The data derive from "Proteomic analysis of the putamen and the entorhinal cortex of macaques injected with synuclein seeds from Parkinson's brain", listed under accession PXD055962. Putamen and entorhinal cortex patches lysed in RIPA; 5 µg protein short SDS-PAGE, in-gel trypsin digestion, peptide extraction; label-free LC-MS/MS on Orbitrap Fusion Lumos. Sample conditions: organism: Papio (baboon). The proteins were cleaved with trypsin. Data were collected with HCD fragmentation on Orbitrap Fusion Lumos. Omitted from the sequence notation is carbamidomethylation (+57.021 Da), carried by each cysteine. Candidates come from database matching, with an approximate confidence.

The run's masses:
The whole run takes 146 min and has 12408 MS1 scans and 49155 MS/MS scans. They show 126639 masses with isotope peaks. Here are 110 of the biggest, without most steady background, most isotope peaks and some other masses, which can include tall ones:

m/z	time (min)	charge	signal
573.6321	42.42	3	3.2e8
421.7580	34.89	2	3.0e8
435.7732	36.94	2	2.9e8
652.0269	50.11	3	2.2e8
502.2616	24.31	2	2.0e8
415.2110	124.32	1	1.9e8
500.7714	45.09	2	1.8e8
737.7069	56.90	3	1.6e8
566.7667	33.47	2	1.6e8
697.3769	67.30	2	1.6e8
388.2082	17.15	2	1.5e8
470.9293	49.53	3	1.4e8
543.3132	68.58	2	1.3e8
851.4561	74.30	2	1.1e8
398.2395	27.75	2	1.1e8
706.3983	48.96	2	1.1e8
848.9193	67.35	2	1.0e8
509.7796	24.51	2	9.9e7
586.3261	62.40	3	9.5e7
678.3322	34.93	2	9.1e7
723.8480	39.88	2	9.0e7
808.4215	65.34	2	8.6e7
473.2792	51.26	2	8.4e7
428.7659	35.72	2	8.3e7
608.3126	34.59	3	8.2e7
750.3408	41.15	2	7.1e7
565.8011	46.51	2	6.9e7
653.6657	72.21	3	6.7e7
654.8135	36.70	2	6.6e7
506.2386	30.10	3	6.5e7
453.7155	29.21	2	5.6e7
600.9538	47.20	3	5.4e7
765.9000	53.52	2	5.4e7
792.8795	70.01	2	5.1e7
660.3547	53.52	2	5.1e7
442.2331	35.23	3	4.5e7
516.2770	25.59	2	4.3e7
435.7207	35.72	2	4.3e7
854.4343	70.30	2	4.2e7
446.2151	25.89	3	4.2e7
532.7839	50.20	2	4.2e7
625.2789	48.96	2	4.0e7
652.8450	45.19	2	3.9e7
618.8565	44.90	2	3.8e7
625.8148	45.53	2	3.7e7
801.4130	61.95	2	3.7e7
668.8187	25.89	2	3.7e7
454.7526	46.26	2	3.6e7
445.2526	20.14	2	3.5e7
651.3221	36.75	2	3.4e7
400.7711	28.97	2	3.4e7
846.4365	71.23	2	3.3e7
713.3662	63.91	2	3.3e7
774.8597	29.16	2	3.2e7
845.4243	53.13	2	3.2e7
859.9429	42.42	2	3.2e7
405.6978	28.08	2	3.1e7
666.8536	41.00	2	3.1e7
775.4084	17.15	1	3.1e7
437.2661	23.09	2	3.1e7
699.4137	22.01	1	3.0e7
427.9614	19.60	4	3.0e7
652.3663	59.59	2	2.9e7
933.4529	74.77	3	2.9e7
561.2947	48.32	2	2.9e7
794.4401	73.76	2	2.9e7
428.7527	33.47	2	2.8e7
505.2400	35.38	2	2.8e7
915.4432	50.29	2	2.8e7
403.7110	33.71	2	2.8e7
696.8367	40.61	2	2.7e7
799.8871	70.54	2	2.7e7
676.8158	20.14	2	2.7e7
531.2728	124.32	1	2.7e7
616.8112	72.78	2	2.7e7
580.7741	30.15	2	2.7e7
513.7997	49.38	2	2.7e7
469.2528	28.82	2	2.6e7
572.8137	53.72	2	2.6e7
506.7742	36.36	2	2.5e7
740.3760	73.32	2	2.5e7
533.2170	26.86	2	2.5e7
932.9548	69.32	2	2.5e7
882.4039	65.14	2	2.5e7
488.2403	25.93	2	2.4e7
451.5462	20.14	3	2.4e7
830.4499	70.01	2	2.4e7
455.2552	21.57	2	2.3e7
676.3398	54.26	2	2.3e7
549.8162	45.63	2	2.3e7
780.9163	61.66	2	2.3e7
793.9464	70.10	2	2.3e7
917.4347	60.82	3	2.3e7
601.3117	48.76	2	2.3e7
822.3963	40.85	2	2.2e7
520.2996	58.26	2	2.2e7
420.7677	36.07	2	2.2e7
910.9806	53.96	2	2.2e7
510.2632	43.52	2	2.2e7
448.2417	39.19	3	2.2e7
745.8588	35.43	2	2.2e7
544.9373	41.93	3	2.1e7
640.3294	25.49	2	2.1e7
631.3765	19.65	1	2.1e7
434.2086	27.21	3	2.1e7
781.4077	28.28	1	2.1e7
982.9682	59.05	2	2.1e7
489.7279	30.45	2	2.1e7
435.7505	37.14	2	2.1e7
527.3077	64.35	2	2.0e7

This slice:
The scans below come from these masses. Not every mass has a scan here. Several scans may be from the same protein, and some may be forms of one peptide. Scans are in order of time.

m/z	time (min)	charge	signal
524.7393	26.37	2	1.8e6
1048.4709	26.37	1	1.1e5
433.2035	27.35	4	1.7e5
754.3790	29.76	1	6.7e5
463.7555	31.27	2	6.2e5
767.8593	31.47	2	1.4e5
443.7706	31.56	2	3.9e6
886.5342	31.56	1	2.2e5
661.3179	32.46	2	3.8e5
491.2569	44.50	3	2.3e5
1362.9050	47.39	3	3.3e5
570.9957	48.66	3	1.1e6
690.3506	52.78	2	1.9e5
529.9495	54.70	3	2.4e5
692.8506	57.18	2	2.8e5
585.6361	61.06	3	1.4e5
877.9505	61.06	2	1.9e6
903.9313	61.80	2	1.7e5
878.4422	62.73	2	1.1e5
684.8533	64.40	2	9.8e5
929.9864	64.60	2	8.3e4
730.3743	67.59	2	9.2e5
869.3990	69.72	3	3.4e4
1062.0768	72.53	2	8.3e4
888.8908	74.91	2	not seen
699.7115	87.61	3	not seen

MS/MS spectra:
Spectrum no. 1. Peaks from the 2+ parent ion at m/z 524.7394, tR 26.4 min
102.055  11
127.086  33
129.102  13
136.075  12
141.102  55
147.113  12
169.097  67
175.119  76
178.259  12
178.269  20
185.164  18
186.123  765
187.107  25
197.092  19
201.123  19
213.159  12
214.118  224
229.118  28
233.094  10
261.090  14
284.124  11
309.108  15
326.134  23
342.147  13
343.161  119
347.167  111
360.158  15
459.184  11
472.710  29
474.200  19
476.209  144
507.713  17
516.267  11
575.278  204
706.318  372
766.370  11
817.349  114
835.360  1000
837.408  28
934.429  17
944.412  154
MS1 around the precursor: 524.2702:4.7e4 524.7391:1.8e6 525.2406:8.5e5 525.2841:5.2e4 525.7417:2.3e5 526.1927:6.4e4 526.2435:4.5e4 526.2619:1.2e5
Marked peaks:
* 102.06 = Imm-E
* 175.12 = y1+
* 186.12 = a2+
* 197.09 = b2-NH3+
* 201.12 = internal VE-CO
* 214.12 = b2+
* 229.12 = internal VE
* 233.09 = internal EM-CO
* 261.09 = internal EM
* 326.13 = b3-NH3+
* 342.15 = internal VEM-H2O
* 343.16 = b3+
* 347.17 = y3+
* 360.16 = internal VEM
* 459.18 = y4-NH3+
* 474.20 = b4+
* 476.21 = y4+
* 575.28 = y5+
* 706.32 = y6+
* 817.35 = y7-H2O+
* 835.36 = y7+
* 934.43 = y8+
Best match: NVEMVEGDR - 0.99

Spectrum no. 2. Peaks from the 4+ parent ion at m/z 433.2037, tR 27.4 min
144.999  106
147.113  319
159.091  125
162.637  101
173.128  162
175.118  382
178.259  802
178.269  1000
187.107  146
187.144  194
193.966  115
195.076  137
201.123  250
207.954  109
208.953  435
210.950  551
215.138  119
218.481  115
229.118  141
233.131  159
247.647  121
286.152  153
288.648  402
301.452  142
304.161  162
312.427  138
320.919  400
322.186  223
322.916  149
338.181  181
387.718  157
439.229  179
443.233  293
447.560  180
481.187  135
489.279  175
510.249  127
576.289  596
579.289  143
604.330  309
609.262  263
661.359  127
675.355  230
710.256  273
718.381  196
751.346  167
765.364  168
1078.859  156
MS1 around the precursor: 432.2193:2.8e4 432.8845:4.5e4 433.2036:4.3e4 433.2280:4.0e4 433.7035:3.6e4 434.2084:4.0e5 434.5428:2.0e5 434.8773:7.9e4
Marked peaks:
* 175.12 = y1+
* 288.65 = y4++
* 338.18 = y2+
* 387.72 = y6++
* 439.23 = y3+
* 443.23 = y7-H2O++
* 447.56 = y11+++
* 576.29 = y4+
* 675.36 = y5+
* 710.26 = b6-H2O+
Best match: EEMHSNVEVVHTYR - 0.99

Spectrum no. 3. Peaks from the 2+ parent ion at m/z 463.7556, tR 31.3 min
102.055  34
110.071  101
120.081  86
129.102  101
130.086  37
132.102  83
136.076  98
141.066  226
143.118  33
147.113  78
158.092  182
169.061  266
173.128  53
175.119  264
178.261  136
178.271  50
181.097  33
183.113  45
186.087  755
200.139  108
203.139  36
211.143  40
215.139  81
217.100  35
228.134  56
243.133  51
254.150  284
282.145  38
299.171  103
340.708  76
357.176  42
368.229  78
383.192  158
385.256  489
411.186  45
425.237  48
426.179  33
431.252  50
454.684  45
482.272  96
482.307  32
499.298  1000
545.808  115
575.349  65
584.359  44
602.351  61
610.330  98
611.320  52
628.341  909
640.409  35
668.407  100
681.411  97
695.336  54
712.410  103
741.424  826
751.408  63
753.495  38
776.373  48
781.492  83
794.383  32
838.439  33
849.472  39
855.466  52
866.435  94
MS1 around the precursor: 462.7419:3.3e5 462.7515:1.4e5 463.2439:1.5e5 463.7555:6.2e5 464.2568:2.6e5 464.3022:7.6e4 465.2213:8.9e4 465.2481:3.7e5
Marked peaks:
* 102.06 = Imm-E
* 158.09 = a2+
* 169.06 = b2-NH3+
* 175.12 = y1+
* 186.09 = b2+
* 200.14 = internal NL-CO
* 211.14 = internal PI
* 215.14 = internal LE-CO
* 228.13 = internal NL
* 243.13 = internal LE
* 282.15 = b3-NH3+
* 299.17 = b3+
* 357.18 = internal NLE
* 368.23 = y3-NH3+
* 385.26 = y3+
* 411.19 = b4-NH3+
* 482.27 = y4-NH3+
* 499.30 = y4+
* 610.33 = y5-H2O+
* 611.32 = y5-NH3+
* 628.34 = y5+
* 741.42 = y6+
* 838.44 = y7-NH3+
* 855.47 = y7+
Best match: ANLENPIR - 0.99

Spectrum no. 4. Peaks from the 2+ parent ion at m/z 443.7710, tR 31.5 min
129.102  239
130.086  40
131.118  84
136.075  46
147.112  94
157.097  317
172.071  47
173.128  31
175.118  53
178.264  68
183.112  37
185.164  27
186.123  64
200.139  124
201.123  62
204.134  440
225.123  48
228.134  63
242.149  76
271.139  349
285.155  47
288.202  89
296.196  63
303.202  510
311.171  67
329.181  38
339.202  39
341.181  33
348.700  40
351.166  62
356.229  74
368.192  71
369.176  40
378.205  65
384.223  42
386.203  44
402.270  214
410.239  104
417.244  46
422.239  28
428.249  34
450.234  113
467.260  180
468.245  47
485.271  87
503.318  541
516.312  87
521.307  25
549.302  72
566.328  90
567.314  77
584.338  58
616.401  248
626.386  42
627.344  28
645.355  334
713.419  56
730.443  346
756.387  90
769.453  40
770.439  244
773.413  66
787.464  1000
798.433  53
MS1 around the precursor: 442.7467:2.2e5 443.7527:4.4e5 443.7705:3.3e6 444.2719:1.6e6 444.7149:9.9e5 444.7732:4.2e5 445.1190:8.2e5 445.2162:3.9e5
Marked peaks:
* 129.10 = a2+
* 130.09 = y1-NH3+
* 147.11 = y1+
* 157.10 = b2+
* 172.07 = internal GN
* 173.13 = internal TV-CO
* 183.11 = internal TV-H2O
* 186.12 = y2-H2O+
* 200.14 = internal NL-CO
* 201.12 = internal TV
* 204.13 = y2+
* 228.13 = internal NL
* 271.14 = b3+
* 285.16 = internal GNL
* 303.20 = y3+
* 311.17 = internal NLT-H2O
* 329.18 = internal NLT
* 356.23 = a4+
* 384.22 = b4+
* 386.20 = internal GNLT
* 402.27 = y4+
* 428.25 = internal NLTV
* 467.26 = b5-H2O+
* 468.25 = b5-NH3+
* 485.27 = b5+
* 503.32 = y5+
* 566.33 = b6-H2O+
* 567.31 = b6-NH3+
* 584.34 = b6+
* 616.40 = y6+
* 713.42 = y7-NH3+
* 730.44 = y7+
* 769.45 = y8-H2O+
* 770.44 = y8-NH3+
* 787.46 = y8+
Best match: VGNLTVVGK - 0.99

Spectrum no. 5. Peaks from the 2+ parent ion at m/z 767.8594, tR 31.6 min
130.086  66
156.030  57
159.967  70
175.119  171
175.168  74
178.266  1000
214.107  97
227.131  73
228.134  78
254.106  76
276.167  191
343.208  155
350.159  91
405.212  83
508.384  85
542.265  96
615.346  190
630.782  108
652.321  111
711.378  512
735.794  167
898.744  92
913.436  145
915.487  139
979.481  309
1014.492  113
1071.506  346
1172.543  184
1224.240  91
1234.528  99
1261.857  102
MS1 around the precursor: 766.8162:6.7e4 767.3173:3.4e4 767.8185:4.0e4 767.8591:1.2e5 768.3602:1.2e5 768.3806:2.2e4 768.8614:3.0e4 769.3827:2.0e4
Marked peaks:
* 175.12 = y1+
* 343.21 = y3+
* 711.38 = y7+
* 913.44 = y9+
* 1014.49 = y10+
* 1071.51 = y11+
* 1172.54 = y12+
Best match: AGSFTGTSDPEAAPAR - 0.90

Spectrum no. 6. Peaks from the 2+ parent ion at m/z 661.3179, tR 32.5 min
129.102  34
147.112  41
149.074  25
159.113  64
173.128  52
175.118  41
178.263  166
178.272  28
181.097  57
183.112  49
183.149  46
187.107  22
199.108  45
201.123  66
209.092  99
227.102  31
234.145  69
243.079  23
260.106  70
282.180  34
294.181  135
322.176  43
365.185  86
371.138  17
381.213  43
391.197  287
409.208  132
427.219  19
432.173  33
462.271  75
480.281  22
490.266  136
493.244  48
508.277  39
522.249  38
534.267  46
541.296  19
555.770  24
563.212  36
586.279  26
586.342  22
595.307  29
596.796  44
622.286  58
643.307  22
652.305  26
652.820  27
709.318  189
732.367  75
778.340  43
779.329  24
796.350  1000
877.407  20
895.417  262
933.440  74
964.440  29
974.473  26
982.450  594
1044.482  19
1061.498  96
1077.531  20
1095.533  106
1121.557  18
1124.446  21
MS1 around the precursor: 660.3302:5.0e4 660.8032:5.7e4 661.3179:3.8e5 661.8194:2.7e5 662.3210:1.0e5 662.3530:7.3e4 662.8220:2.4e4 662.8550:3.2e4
Marked peaks:
* 129.10 = y1-H2O+
* 147.11 = y1+
* 159.11 = internal SV-CO
* 173.13 = internal IS-CO
* 183.11 = internal IS-H2O
* 187.11 = internal SV
* 199.11 = a2+
* 201.12 = internal IS
* 209.09 = b2-H2O+
* 227.10 = b2+
* 234.15 = y2+
* 260.11 = internal QM
* 322.18 = b3-H2O+
* 365.19 = y3+
* 409.21 = b4-H2O+
* 427.22 = b4+
* 432.17 = internal SSEQ
* 493.24 = y4+
* 508.28 = b5-H2O+
* 595.31 = b6-H2O+
* 596.80 = y11++
* 622.29 = y5+
* 709.32 = y6+
* 778.34 = y7-H2O+
* 779.33 = y7-NH3+
* 796.35 = y7+
* 877.41 = y8-H2O+
* 895.42 = y8+
* 964.44 = y9-H2O+
* 982.45 = y9+
* 1077.53 = y10-H2O+
* 1095.53 = y10+
Best match: EPISVSSEQMSK - 0.99

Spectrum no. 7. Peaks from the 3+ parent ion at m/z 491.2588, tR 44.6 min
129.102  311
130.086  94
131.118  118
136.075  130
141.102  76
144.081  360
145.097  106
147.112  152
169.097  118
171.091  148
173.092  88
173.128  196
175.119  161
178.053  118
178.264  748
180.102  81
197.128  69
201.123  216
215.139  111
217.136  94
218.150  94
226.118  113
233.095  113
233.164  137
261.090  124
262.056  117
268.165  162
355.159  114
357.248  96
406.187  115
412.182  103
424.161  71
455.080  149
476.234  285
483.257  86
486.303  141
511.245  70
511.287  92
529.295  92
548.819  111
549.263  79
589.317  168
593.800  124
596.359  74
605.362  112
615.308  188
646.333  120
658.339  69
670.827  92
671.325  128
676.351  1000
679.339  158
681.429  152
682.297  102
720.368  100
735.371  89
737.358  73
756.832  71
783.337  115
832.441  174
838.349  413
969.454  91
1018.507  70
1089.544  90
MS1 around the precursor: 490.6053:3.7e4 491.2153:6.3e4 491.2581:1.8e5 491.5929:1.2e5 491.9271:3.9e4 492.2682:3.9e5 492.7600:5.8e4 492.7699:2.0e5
Marked peaks:
* 129.10 = y1-H2O+
* 130.09 = y1-NH3+
* 145.10 = a2+
* 147.11 = y1+
* 173.09 = b2+
* 201.12 = y2-NH3+
* 218.15 = y2+
* 226.12 = internal PAG
* 268.17 = b3-H2O+
* 355.16 = internal PAGE
* 412.18 = internal PAGEG
* 476.23 = y4+
* 511.29 = b6+
* 589.32 = y5+
* 593.80 = y12++
* 658.34 = y6-H2O+
* 676.35 = y6+
* 679.34 = b8-H2O+
* 832.44 = y8+
* 1018.51 = y10+
* 1089.54 = y11+
Best match: ATLPAGEGVSLEEAK - 0.99

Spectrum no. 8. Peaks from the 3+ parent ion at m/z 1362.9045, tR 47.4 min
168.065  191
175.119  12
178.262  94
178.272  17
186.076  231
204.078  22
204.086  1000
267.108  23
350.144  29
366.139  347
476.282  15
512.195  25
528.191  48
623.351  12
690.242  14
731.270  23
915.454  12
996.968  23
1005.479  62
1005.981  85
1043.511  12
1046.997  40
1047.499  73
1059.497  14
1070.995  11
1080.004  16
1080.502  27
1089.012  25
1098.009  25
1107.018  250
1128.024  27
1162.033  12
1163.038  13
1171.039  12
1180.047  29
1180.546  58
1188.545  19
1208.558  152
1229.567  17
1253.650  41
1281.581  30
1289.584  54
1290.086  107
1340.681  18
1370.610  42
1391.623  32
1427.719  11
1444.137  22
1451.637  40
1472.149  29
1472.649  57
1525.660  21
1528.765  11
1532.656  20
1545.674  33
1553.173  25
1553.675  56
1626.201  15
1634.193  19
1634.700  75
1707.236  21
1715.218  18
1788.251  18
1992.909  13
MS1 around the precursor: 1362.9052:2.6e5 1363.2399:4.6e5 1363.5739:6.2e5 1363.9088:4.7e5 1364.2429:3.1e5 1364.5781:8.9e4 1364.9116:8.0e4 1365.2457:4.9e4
Marked peaks:
* 168.07 = HexNAc-2H2O
* 175.12 = y1+
* 186.08 = HexNAc-H2O
* 204.09 = HexNAc
* 267.11 = b2+
* 366.14 = HexHexNAc
* 476.28 = y4+
* 512.20 = HexHexNAcFuc
* 528.19 = Hex2HexNAc
* 623.35 = y5+
* 915.45 = y7+
* 1005.48 = Y0++
* 1005.98 = Y0++ iso1
* 1043.51 = y8+
* 1107.02 = Y1++
* 1180.05 = Y1+Fuc++
* 1180.55 = Y1+Fuc++ iso1
* 1208.56 = Y2++
* 1253.65 = y10+
* 1281.58 = Y2+Fuc++
* 1289.58 = Y3++
* 1290.09 = Y3++ iso1
* 1340.68 = y11+
* 1427.72 = y12+
* 1451.64 = Y5++
* 1528.77 = y13+
Best match: HENTTSSPIQYEFSLTR carrying about 2077 Da of N-glycan of unsettled composition - 0.90

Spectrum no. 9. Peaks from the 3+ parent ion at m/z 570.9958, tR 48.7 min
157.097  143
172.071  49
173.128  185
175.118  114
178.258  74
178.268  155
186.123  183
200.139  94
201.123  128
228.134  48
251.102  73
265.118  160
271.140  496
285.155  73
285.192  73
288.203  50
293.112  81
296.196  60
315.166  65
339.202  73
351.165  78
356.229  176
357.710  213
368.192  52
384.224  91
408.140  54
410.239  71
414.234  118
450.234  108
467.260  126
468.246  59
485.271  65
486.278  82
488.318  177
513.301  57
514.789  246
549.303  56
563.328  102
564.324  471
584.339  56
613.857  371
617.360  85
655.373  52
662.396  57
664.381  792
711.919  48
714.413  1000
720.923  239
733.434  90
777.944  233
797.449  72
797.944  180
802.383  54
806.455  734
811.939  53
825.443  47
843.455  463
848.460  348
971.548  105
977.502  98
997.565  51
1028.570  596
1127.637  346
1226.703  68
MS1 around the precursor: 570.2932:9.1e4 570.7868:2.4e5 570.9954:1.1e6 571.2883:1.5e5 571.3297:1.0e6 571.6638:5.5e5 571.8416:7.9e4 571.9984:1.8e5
Compared with scan 4, the neutral mass is about 824.44 Da heavier. Shared peaks include scan 4's b2+, b3+, b4+, b5+ and b6+. Moved by the same mass: that scan's y1+ to 971.55 (y8+ here), y2+ to 1028.57 (y9+ here), y3+ to 1127.64 (y10+ here), y4+ to 1226.70 (y11+ here).
Marked peaks:
* 157.10 = b2+
* 172.07 = internal GN
* 173.13 = internal TV-CO
* 175.12 = y1+
* 186.12 = internal GK
* 200.14 = internal NL-CO
* 201.12 = internal TV
* 228.13 = internal NL
* 271.14 = b3+
* 285.16 = internal GNL
* 285.19 = internal VGK
* 288.20 = y2+
* 315.17 = internal GKE
* 356.23 = a4+
* 357.71 = y6++
* 384.22 = b4+
* 414.23 = internal VGKE
* 467.26 = b5-H2O+
* 468.25 = b5-NH3+
* 485.27 = b5+
* 486.28 = y8++
* 488.32 = y4+
* 514.79 = y9++
* 564.32 = y10++
* 584.34 = b6+
* 613.86 = y11++
* 617.36 = y5+
* 655.37 = y12-H2O++
* 664.38 = y12++
* 711.92 = y13-H2O++
* 714.41 = y6+
* 720.92 = y13++
* 777.94 = y14++
* 797.45 = y15-H2O++
* 797.94 = y15-NH3++
* 806.46 = y15++
* 825.44 = y7-H2O+
* 843.46 = y7+
* 971.55 = y8+
* 997.57 = b10+
* 1028.57 = y9+
* 1127.64 = y10+
* 1226.70 = y11+
Best match: VGNLTVVGKEPESILR - 0.99

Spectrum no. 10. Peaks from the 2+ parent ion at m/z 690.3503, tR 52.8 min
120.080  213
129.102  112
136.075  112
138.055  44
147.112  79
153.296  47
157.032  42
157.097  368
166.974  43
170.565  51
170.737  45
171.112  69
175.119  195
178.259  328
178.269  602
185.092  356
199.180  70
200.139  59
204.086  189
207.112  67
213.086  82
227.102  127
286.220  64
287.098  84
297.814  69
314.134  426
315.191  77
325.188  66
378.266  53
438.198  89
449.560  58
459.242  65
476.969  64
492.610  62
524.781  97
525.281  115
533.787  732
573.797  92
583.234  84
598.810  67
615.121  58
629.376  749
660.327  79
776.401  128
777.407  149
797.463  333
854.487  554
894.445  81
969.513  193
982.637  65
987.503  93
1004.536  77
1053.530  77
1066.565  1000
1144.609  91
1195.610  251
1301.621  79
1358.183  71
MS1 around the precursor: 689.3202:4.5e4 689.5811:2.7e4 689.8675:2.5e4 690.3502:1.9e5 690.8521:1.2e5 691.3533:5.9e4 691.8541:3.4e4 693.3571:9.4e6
Marked peaks:
* 120.08 = Imm-F
* 157.10 = a2+
* 175.12 = y1+
* 185.09 = b2+
* 213.09 = internal PD
* 227.10 = internal PE
* 314.13 = b3+
* 438.20 = internal PDGPA
* 524.78 = y10-H2O++
* 525.28 = y10-H2O++ iso1
* 533.79 = y10++
* 583.23 = b6+
* 629.38 = y5+
* 797.46 = y7+
* 854.49 = y8+
* 969.51 = y9+
* 1066.57 = y10+
* 1195.61 = y11+
Best match: SPEPDGPAPPFLR - 0.99

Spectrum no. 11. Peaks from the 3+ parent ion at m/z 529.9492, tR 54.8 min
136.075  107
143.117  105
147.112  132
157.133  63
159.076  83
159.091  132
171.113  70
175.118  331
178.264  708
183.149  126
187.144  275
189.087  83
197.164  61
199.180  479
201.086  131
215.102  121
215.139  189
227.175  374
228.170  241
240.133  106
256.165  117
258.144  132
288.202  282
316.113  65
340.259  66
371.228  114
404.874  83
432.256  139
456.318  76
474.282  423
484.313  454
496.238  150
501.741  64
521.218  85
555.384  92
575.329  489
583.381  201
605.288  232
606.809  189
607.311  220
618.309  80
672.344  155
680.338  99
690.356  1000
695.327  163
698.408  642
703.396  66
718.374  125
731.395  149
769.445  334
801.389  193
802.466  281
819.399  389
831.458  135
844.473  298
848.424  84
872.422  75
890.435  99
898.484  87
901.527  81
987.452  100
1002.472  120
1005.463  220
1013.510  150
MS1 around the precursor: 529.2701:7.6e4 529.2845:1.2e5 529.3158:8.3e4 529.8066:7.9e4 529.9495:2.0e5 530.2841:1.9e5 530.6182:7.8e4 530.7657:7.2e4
Marked peaks:
* 159.09 = Imm-W
* 175.12 = y1+
* 199.18 = internal LI-CO
* 201.09 = internal AE
* 215.10 = internal VD
* 227.18 = internal LI
* 240.13 = b2-H2O+
* 258.14 = b2+
* 288.20 = y2+
* 316.11 = internal DAE
* 371.23 = b3+
* 456.32 = a4+
* 474.28 = y3+
* 484.31 = b4+
* 555.38 = a5+
* 575.33 = y4+
* 583.38 = b5+
* 672.34 = y5-H2O+
* 690.36 = y5+
* 698.41 = b6+
* 769.45 = b7+
* 801.39 = y6-H2O+
* 819.40 = y6+
* 872.42 = y7-H2O+
* 890.44 = y7+
* 898.48 = b8+
* 987.45 = y8-H2O+
* 1005.46 = y8+
* 1013.51 = b9+
Best match: KELIVDAEDTWIR - 0.99

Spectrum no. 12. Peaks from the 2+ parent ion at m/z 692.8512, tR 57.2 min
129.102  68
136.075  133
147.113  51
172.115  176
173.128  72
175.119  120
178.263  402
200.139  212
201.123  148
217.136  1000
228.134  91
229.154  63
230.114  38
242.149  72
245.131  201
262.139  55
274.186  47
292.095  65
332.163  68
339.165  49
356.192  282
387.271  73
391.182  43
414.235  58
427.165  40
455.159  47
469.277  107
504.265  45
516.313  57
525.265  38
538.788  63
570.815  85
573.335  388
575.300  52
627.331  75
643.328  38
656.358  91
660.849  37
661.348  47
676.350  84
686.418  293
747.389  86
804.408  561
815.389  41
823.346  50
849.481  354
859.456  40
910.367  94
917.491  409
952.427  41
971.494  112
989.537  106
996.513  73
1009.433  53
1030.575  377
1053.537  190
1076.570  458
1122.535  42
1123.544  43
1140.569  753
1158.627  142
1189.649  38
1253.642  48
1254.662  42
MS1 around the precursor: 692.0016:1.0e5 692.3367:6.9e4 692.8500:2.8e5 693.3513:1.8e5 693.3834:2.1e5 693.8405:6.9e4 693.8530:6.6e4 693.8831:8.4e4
Marked peaks:
* 136.08 = Imm-Y
* 173.13 = internal IS-CO
* 175.12 = y1+
* 201.12 = internal IS
* 217.14 = a2+
* 245.13 = b2+
* 274.19 = y2+
* 292.10 = internal SGM[Oxidation]
* 332.16 = b3+
* 387.27 = y3+
* 455.16 = internal SGM[Oxidation]Y
* 516.31 = y4+
* 573.34 = y5+
* 627.33 = y11++
* 660.85 = parent-CH4SO++
* 661.35 = parent-CH4SO++ iso1
* 686.42 = y6+
* 849.48 = y7+
* 989.54 = y9-CH4SO+
* 996.51 = y8+
* 1053.54 = y9+
* 1076.57 = y10-CH4SO+
* 1123.54 = y10-NH3+
* 1140.57 = y10+
* 1189.65 = y11-CH4SO+
* 1253.64 = y11+
Best match: MISGM[Oxidation]YLGEIVR - 0.99
Likely also present: NLQLLGATAIEDK [z=2] - y1+ 147.11, b2+ 228.13, y2+ 262.14, b3+ 356.19, y3+ 391.18, b4+ 469.28, y4+ 504.27, y5+ 575.30, y6+ 676.35, y7+ 747.39, y8+ 804.41, y9+ 917.49, y10+ 1030.58, y11+ 1158.63

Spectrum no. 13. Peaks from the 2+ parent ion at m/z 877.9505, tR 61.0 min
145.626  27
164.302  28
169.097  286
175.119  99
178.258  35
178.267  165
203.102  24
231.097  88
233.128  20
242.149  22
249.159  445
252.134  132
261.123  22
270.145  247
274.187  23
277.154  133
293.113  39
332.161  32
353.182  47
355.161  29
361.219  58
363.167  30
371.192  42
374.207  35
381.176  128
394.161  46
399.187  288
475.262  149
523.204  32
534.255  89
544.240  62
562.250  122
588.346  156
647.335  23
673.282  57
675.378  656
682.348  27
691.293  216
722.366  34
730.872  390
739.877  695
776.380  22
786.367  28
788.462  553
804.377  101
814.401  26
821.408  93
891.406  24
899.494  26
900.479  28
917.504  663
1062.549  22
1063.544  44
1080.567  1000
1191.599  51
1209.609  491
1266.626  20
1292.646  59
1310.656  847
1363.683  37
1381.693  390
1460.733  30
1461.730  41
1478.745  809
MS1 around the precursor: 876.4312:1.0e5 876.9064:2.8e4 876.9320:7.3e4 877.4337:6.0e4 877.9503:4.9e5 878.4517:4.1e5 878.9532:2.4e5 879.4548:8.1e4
Marked peaks:
* 169.10 = internal PA
* 175.12 = y1+
* 203.10 = internal TE-CO
* 231.10 = internal TE
* 233.13 = internal YP-CO
* 249.16 = a2+
* 252.13 = internal PAT-H2O
* 261.12 = internal YP
* 270.15 = internal PAT
* 274.19 = y2+
* 277.15 = b2+
* 293.11 = internal EY
* 332.16 = internal YPA
* 361.22 = y3+
* 374.21 = b3+
* 394.16 = internal TEY
* 399.19 = internal PATE
* 475.26 = y4+
* 523.20 = internal TEYE
* 562.25 = internal PATEY
* 588.35 = y5+
* 675.38 = y6+
* 682.35 = y12-H2O++
* 691.29 = internal PATEYE
* 730.87 = y13-H2O++
* 739.88 = y13++
* 788.46 = y7+
* 821.41 = y14++
* 899.49 = y8-H2O+
* 900.48 = y8-NH3+
* 917.50 = y8+
* 1062.55 = y9-H2O+
* 1063.54 = y9-NH3+
* 1080.57 = y9+
* 1191.60 = y10-H2O+
* 1209.61 = y10+
* 1292.65 = y11-H2O+
* 1310.66 = y11+
* 1363.68 = y12-H2O+
* 1381.69 = y12+
* 1460.73 = y13-H2O+
* 1461.73 = y13-NH3+
* 1478.75 = y13+
Best match: LYPATEYEISLNSVR - 0.99

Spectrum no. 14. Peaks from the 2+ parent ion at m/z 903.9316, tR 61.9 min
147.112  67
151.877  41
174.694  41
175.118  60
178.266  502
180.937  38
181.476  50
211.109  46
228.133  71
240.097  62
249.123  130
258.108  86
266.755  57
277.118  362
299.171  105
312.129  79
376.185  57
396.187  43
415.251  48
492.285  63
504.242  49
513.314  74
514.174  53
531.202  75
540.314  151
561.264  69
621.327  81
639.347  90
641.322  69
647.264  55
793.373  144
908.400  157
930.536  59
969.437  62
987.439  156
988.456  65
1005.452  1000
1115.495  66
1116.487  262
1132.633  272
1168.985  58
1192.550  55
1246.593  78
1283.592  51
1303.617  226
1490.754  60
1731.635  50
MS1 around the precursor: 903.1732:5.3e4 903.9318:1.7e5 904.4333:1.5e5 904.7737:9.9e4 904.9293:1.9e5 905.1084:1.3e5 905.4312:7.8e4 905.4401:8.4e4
Marked peaks:
* 147.11 = y1+
* 228.13 = internal VQ
* 249.12 = a2+
* 277.12 = b2+
* 299.17 = internal QGL
* 376.19 = b3+
* 492.29 = y4+
* 504.24 = b4+
* 514.17 = internal PN[Deamidated]GDE
* 561.26 = b5+
* 621.33 = y5+
* 793.37 = y7+
* 908.40 = y8+
* 987.44 = y9-H2O+
* 1005.45 = y9+
* 1115.50 = y10-H2O+
* 1116.49 = y10-NH3+
* 1246.59 = y11+
* 1303.62 = y12+
Best match: FEVQGLQPN[Deamidated]GDEMTLK - 0.99

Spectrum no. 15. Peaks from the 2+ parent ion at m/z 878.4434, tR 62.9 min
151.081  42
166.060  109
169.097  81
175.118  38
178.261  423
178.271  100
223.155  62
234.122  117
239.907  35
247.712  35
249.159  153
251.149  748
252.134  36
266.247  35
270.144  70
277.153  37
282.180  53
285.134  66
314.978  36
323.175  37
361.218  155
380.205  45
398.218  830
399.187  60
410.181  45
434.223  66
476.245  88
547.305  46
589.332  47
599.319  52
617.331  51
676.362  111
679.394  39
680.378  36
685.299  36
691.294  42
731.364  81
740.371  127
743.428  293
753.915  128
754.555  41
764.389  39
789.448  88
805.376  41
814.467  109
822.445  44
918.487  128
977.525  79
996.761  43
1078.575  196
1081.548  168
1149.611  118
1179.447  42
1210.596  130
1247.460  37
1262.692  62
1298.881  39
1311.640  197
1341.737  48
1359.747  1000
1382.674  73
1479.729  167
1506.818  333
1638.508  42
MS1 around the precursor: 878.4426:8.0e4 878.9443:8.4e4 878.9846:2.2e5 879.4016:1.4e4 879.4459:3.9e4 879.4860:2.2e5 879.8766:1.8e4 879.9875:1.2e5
Against scan 13, this peptide measures about 0.99 Da heavier. Shared peaks include scan 13's b2+, y1+ and y3+. Shifted by that mass: scan 13's y4+ to 476.25, y5+ to 589.33, y6+ to 676.36, y7+ to 789.45, y8+ to 918.49.
Marked peaks:
* 175.12 = y1+
* 249.16 = a2+
* 252.13 = internal PAT-H2O
* 270.14 = internal PAT
* 277.15 = b2+
* 361.22 = y3+
* 399.19 = internal PATE
* 476.25 = y4+
* 589.33 = y5+
* 676.36 = y6+
* 691.29 = internal PATEYE
* 731.36 = y13-H2O++
* 740.37 = y13++
* 789.45 = y7+
* 918.49 = y8+
* 1081.55 = y9+
* 1210.60 = y10+
* 1311.64 = y11+
* 1382.67 = y12+
* 1479.73 = y13+
Best match: LYPATEYEISLN[Deamidated]SVR - 0.99

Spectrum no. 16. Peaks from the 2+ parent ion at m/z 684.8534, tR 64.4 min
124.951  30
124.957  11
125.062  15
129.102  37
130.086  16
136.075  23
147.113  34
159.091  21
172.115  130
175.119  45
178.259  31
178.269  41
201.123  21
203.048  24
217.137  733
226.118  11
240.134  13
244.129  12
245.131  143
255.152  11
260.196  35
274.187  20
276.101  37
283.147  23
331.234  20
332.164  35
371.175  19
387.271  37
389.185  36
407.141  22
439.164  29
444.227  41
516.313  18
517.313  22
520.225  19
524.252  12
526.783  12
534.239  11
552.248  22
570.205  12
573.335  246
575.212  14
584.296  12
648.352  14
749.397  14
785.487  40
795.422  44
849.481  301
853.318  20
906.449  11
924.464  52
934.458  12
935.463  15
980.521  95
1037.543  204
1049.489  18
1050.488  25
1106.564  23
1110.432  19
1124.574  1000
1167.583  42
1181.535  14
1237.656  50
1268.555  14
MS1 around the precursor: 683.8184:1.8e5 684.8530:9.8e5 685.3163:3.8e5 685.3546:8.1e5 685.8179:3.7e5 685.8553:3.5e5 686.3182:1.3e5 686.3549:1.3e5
Against scan 12, this peptide measures about 16.00 Da lighter. Recurring here: scan 12's b2+, b3+, y1+, y2+, y3+, y4+, y5+ and y7+. Shifted by that mass: scan 12's y8+ to 980.52, y9+ to 1037.54, y10+ to 1124.57, y11+ to 1237.66.
Marked peaks:
* 136.08 = Imm-Y
* 175.12 = y1+
* 201.12 = internal IS
* 217.14 = a2+
* 245.13 = b2+
* 274.19 = y2+
* 276.10 = internal SGM
* 332.16 = b3+
* 371.18 = b4-H2O+
* 387.27 = y3+
* 389.19 = b4+
* 439.16 = internal SGMY
* 516.31 = y4+
* 520.23 = b5+
* 573.34 = y5+
* 849.48 = y7+
* 980.52 = y8+
* 1037.54 = y9+
* 1106.56 = y10-H2O+
* 1124.57 = y10+
* 1237.66 = y11+
Best match: MISGMYLGEIVR - 0.99

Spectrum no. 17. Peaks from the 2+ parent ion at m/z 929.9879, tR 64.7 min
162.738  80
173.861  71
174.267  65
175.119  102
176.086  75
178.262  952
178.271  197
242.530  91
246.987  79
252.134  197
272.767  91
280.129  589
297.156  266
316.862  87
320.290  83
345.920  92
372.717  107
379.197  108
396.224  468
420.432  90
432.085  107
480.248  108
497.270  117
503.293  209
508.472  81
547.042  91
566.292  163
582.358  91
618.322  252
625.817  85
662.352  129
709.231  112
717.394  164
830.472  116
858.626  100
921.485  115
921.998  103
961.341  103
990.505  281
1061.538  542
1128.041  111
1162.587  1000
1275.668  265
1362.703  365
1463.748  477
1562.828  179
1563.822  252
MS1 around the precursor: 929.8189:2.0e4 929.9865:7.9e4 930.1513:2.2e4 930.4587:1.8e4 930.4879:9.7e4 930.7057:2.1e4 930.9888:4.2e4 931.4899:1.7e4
Marked peaks:
* 175.12 = y1+
* 280.13 = b3-NH3+
* 297.16 = b3+
* 379.20 = b4-NH3+
* 396.22 = b4+
* 480.25 = b5-NH3+
* 497.27 = b5+
* 503.29 = y4+
* 566.29 = b6-H2O+
* 618.32 = y5+
* 717.39 = y6+
* 830.47 = y7+
* 921.49 = parent-NH3++
* 990.51 = y8+
* 1061.54 = y9+
* 1162.59 = y10+
* 1275.67 = y11+
* 1362.70 = y12+
* 1463.75 = y13+
* 1562.83 = y14+
* 1563.82 = y14+ iso1
Best match: GQ[Ammonia-loss]KVTSLTACLVDQSLR - 0.55; something unlisted - 0.45

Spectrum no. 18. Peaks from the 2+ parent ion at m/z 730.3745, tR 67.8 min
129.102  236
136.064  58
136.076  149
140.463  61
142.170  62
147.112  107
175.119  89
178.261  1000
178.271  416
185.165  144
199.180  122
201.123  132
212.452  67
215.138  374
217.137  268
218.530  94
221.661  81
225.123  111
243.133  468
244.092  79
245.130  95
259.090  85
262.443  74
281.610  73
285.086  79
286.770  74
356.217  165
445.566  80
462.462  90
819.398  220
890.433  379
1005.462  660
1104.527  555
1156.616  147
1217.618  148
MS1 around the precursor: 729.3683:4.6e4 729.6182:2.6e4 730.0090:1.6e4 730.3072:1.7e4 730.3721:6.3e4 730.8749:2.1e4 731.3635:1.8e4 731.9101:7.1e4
Against scan 11, the neutral mass is about 128.09 Da lighter. Recurring here: that scan's y1+, y6+, y7+ and y8+. Shifted by that mass: that scan's b3+ to 243.13 (b2+ here), b4+ to 356.22 (b3+ here).
Marked peaks:
* 175.12 = y1+
* 215.14 = a2+
* 225.12 = b2-H2O+
* 243.13 = b2+
* 356.22 = b3+
* 819.40 = y6+
* 890.43 = y7+
* 1005.46 = y8+
* 1104.53 = y9+
* 1217.62 = y10+
Best match: ELIVDAEDTWIR - 0.99

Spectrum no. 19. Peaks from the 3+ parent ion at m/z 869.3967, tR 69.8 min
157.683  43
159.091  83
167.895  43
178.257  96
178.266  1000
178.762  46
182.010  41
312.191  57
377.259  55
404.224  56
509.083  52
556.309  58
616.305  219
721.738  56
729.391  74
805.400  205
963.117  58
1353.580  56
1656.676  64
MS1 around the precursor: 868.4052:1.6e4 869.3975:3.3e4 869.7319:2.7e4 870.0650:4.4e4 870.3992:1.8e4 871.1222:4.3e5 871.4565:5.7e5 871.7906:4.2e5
Marked peaks:
* 159.09 = Imm-W
* 312.19 = b3+
* 404.22 = y3+
* 616.31 = y5+
* 729.39 = y6+
Best match: TPLYGQPSWWGEDDGSTLPDTQR - 0.60; something unlisted - 0.40

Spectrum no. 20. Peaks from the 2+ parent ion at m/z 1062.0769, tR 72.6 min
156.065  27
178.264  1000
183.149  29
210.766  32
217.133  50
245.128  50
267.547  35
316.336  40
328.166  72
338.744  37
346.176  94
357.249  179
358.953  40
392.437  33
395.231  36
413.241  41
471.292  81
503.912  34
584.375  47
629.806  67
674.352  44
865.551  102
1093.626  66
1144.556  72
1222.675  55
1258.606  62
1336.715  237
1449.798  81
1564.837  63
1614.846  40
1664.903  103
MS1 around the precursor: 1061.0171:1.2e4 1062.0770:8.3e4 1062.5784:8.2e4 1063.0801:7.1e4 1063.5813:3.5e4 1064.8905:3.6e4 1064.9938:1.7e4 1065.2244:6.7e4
Marked peaks:
* 217.13 = a2+
* 245.13 = b2+
* 328.17 = b3-H2O+
* 346.18 = b3+
* 357.25 = y3+
* 413.24 = internal PTLT
* 471.29 = y4+
* 584.38 = y5+
* 674.35 = b6+
* 865.55 = y8+
* 1093.63 = y10+
* 1144.56 = b10+
* 1222.68 = y11+
* 1258.61 = b11+
* 1336.72 = y12+
* 1449.80 = y13+
* 1664.90 = y15+
Best match: FPTLTNINENNPALLNPIK - 0.99

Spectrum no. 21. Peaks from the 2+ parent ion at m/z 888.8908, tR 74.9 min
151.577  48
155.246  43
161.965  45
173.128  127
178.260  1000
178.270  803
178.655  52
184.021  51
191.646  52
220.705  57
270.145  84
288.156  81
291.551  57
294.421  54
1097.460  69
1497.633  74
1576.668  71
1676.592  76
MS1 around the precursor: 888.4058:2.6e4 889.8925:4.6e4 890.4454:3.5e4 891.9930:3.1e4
Marked peaks:
* 173.13 = a2+
* 270.15 = b3-H2O+
* 288.16 = b3+
* 1097.46 = y8+
* 1497.63 = b12-H2O+
* 1576.67 = y12+
Best match: TVSMFNWDEYIEDK - 0.60; something unlisted - 0.40

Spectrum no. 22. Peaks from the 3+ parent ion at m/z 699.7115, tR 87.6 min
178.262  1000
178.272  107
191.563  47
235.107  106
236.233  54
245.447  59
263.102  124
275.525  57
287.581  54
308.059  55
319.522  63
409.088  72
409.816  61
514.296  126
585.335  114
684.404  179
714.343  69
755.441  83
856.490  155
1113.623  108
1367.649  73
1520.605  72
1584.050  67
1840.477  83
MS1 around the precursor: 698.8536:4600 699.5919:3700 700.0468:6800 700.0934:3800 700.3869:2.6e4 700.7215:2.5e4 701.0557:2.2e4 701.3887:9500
Marked peaks: no assignments
Best match: unknown

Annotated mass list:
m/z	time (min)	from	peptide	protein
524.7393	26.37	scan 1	NVEMVEGDR	HK1
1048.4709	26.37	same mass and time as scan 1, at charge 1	NVEMVEGDR	HK1
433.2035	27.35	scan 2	EEMHSNVEVVHTYR	NDRG1
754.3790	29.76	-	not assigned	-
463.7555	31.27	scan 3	ANLENPIR	PDHX
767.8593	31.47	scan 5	AGSFTGTSDPEAAPAR	CEP170B
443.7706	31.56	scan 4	VGNLTVVGK	GOT1
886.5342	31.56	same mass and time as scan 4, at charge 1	VGNLTVVGK	GOT1
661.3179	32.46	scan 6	EPISVSSEQMSK	CA2
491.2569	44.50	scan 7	ATLPAGEGVSLEEAK	AMPH
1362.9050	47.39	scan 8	HENTTSSPIQYEFSLTR with an N-glycan of about 2077 Da, composition not settled	THY1
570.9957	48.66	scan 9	VGNLTVVGKEPESILR	GOT1
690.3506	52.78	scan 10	SPEPDGPAPPFLR	CEP170B
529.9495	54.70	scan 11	KELIVDAEDTWIR	TNR
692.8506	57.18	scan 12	MISGM[Oxidation]YLGEIVR	HK1
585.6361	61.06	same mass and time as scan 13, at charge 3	LYPATEYEISLNSVR	TNR
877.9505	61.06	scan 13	LYPATEYEISLNSVR	TNR
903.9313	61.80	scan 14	FEVQGLQPN[Deamidated]GDEMTLK	UBA1
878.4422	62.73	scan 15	LYPATEYEISLN[Deamidated]SVR	TNR
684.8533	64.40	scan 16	MISGMYLGEIVR	HK1
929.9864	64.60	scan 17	GQ[Ammonia-loss]KVTSLTACLVDQSLR (uncertain)	THY1, if the peptide is right
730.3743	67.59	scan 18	ELIVDAEDTWIR	TNR
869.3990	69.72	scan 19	TPLYGQPSWWGEDDGSTLPDTQR (uncertain)	CEP170B, if the peptide is right
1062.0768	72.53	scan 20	FPTLTNINENNPALLNPIK	ND5
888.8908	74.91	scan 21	TVSMFNWDEYIEDK (uncertain)	SCN2A, if the peptide is right
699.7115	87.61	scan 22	not assigned	-

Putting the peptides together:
- Scans 1, 12 and 16: 2 peptides of hexokinase (HK1, A0A096P4Z4, Papio anubis). These scans cover residues 692-700 and 744-755 of its 917 residues.
- Scans 4 and 9: 2 peptides of Aspartate aminotransferase (GOT1, A0A096P648, Papio anubis). These scans cover residues 268-283 of its 413 residues.
- Scans 5 and 10: 2 peptides of Centrosomal protein 170B (CEP170B, A0A096NK34, Papio anubis). These scans cover residues 853-865 and 1177-1192 of its 1554 residues. Scan 19 may belong here too.
- Scans 11, 13, 15 and 18: 3 peptides of Tenascin-R (TNR, A0A096NDK5, Papio anubis). These scans cover residues 923-937 and 1083-1095 of its 1358 residues.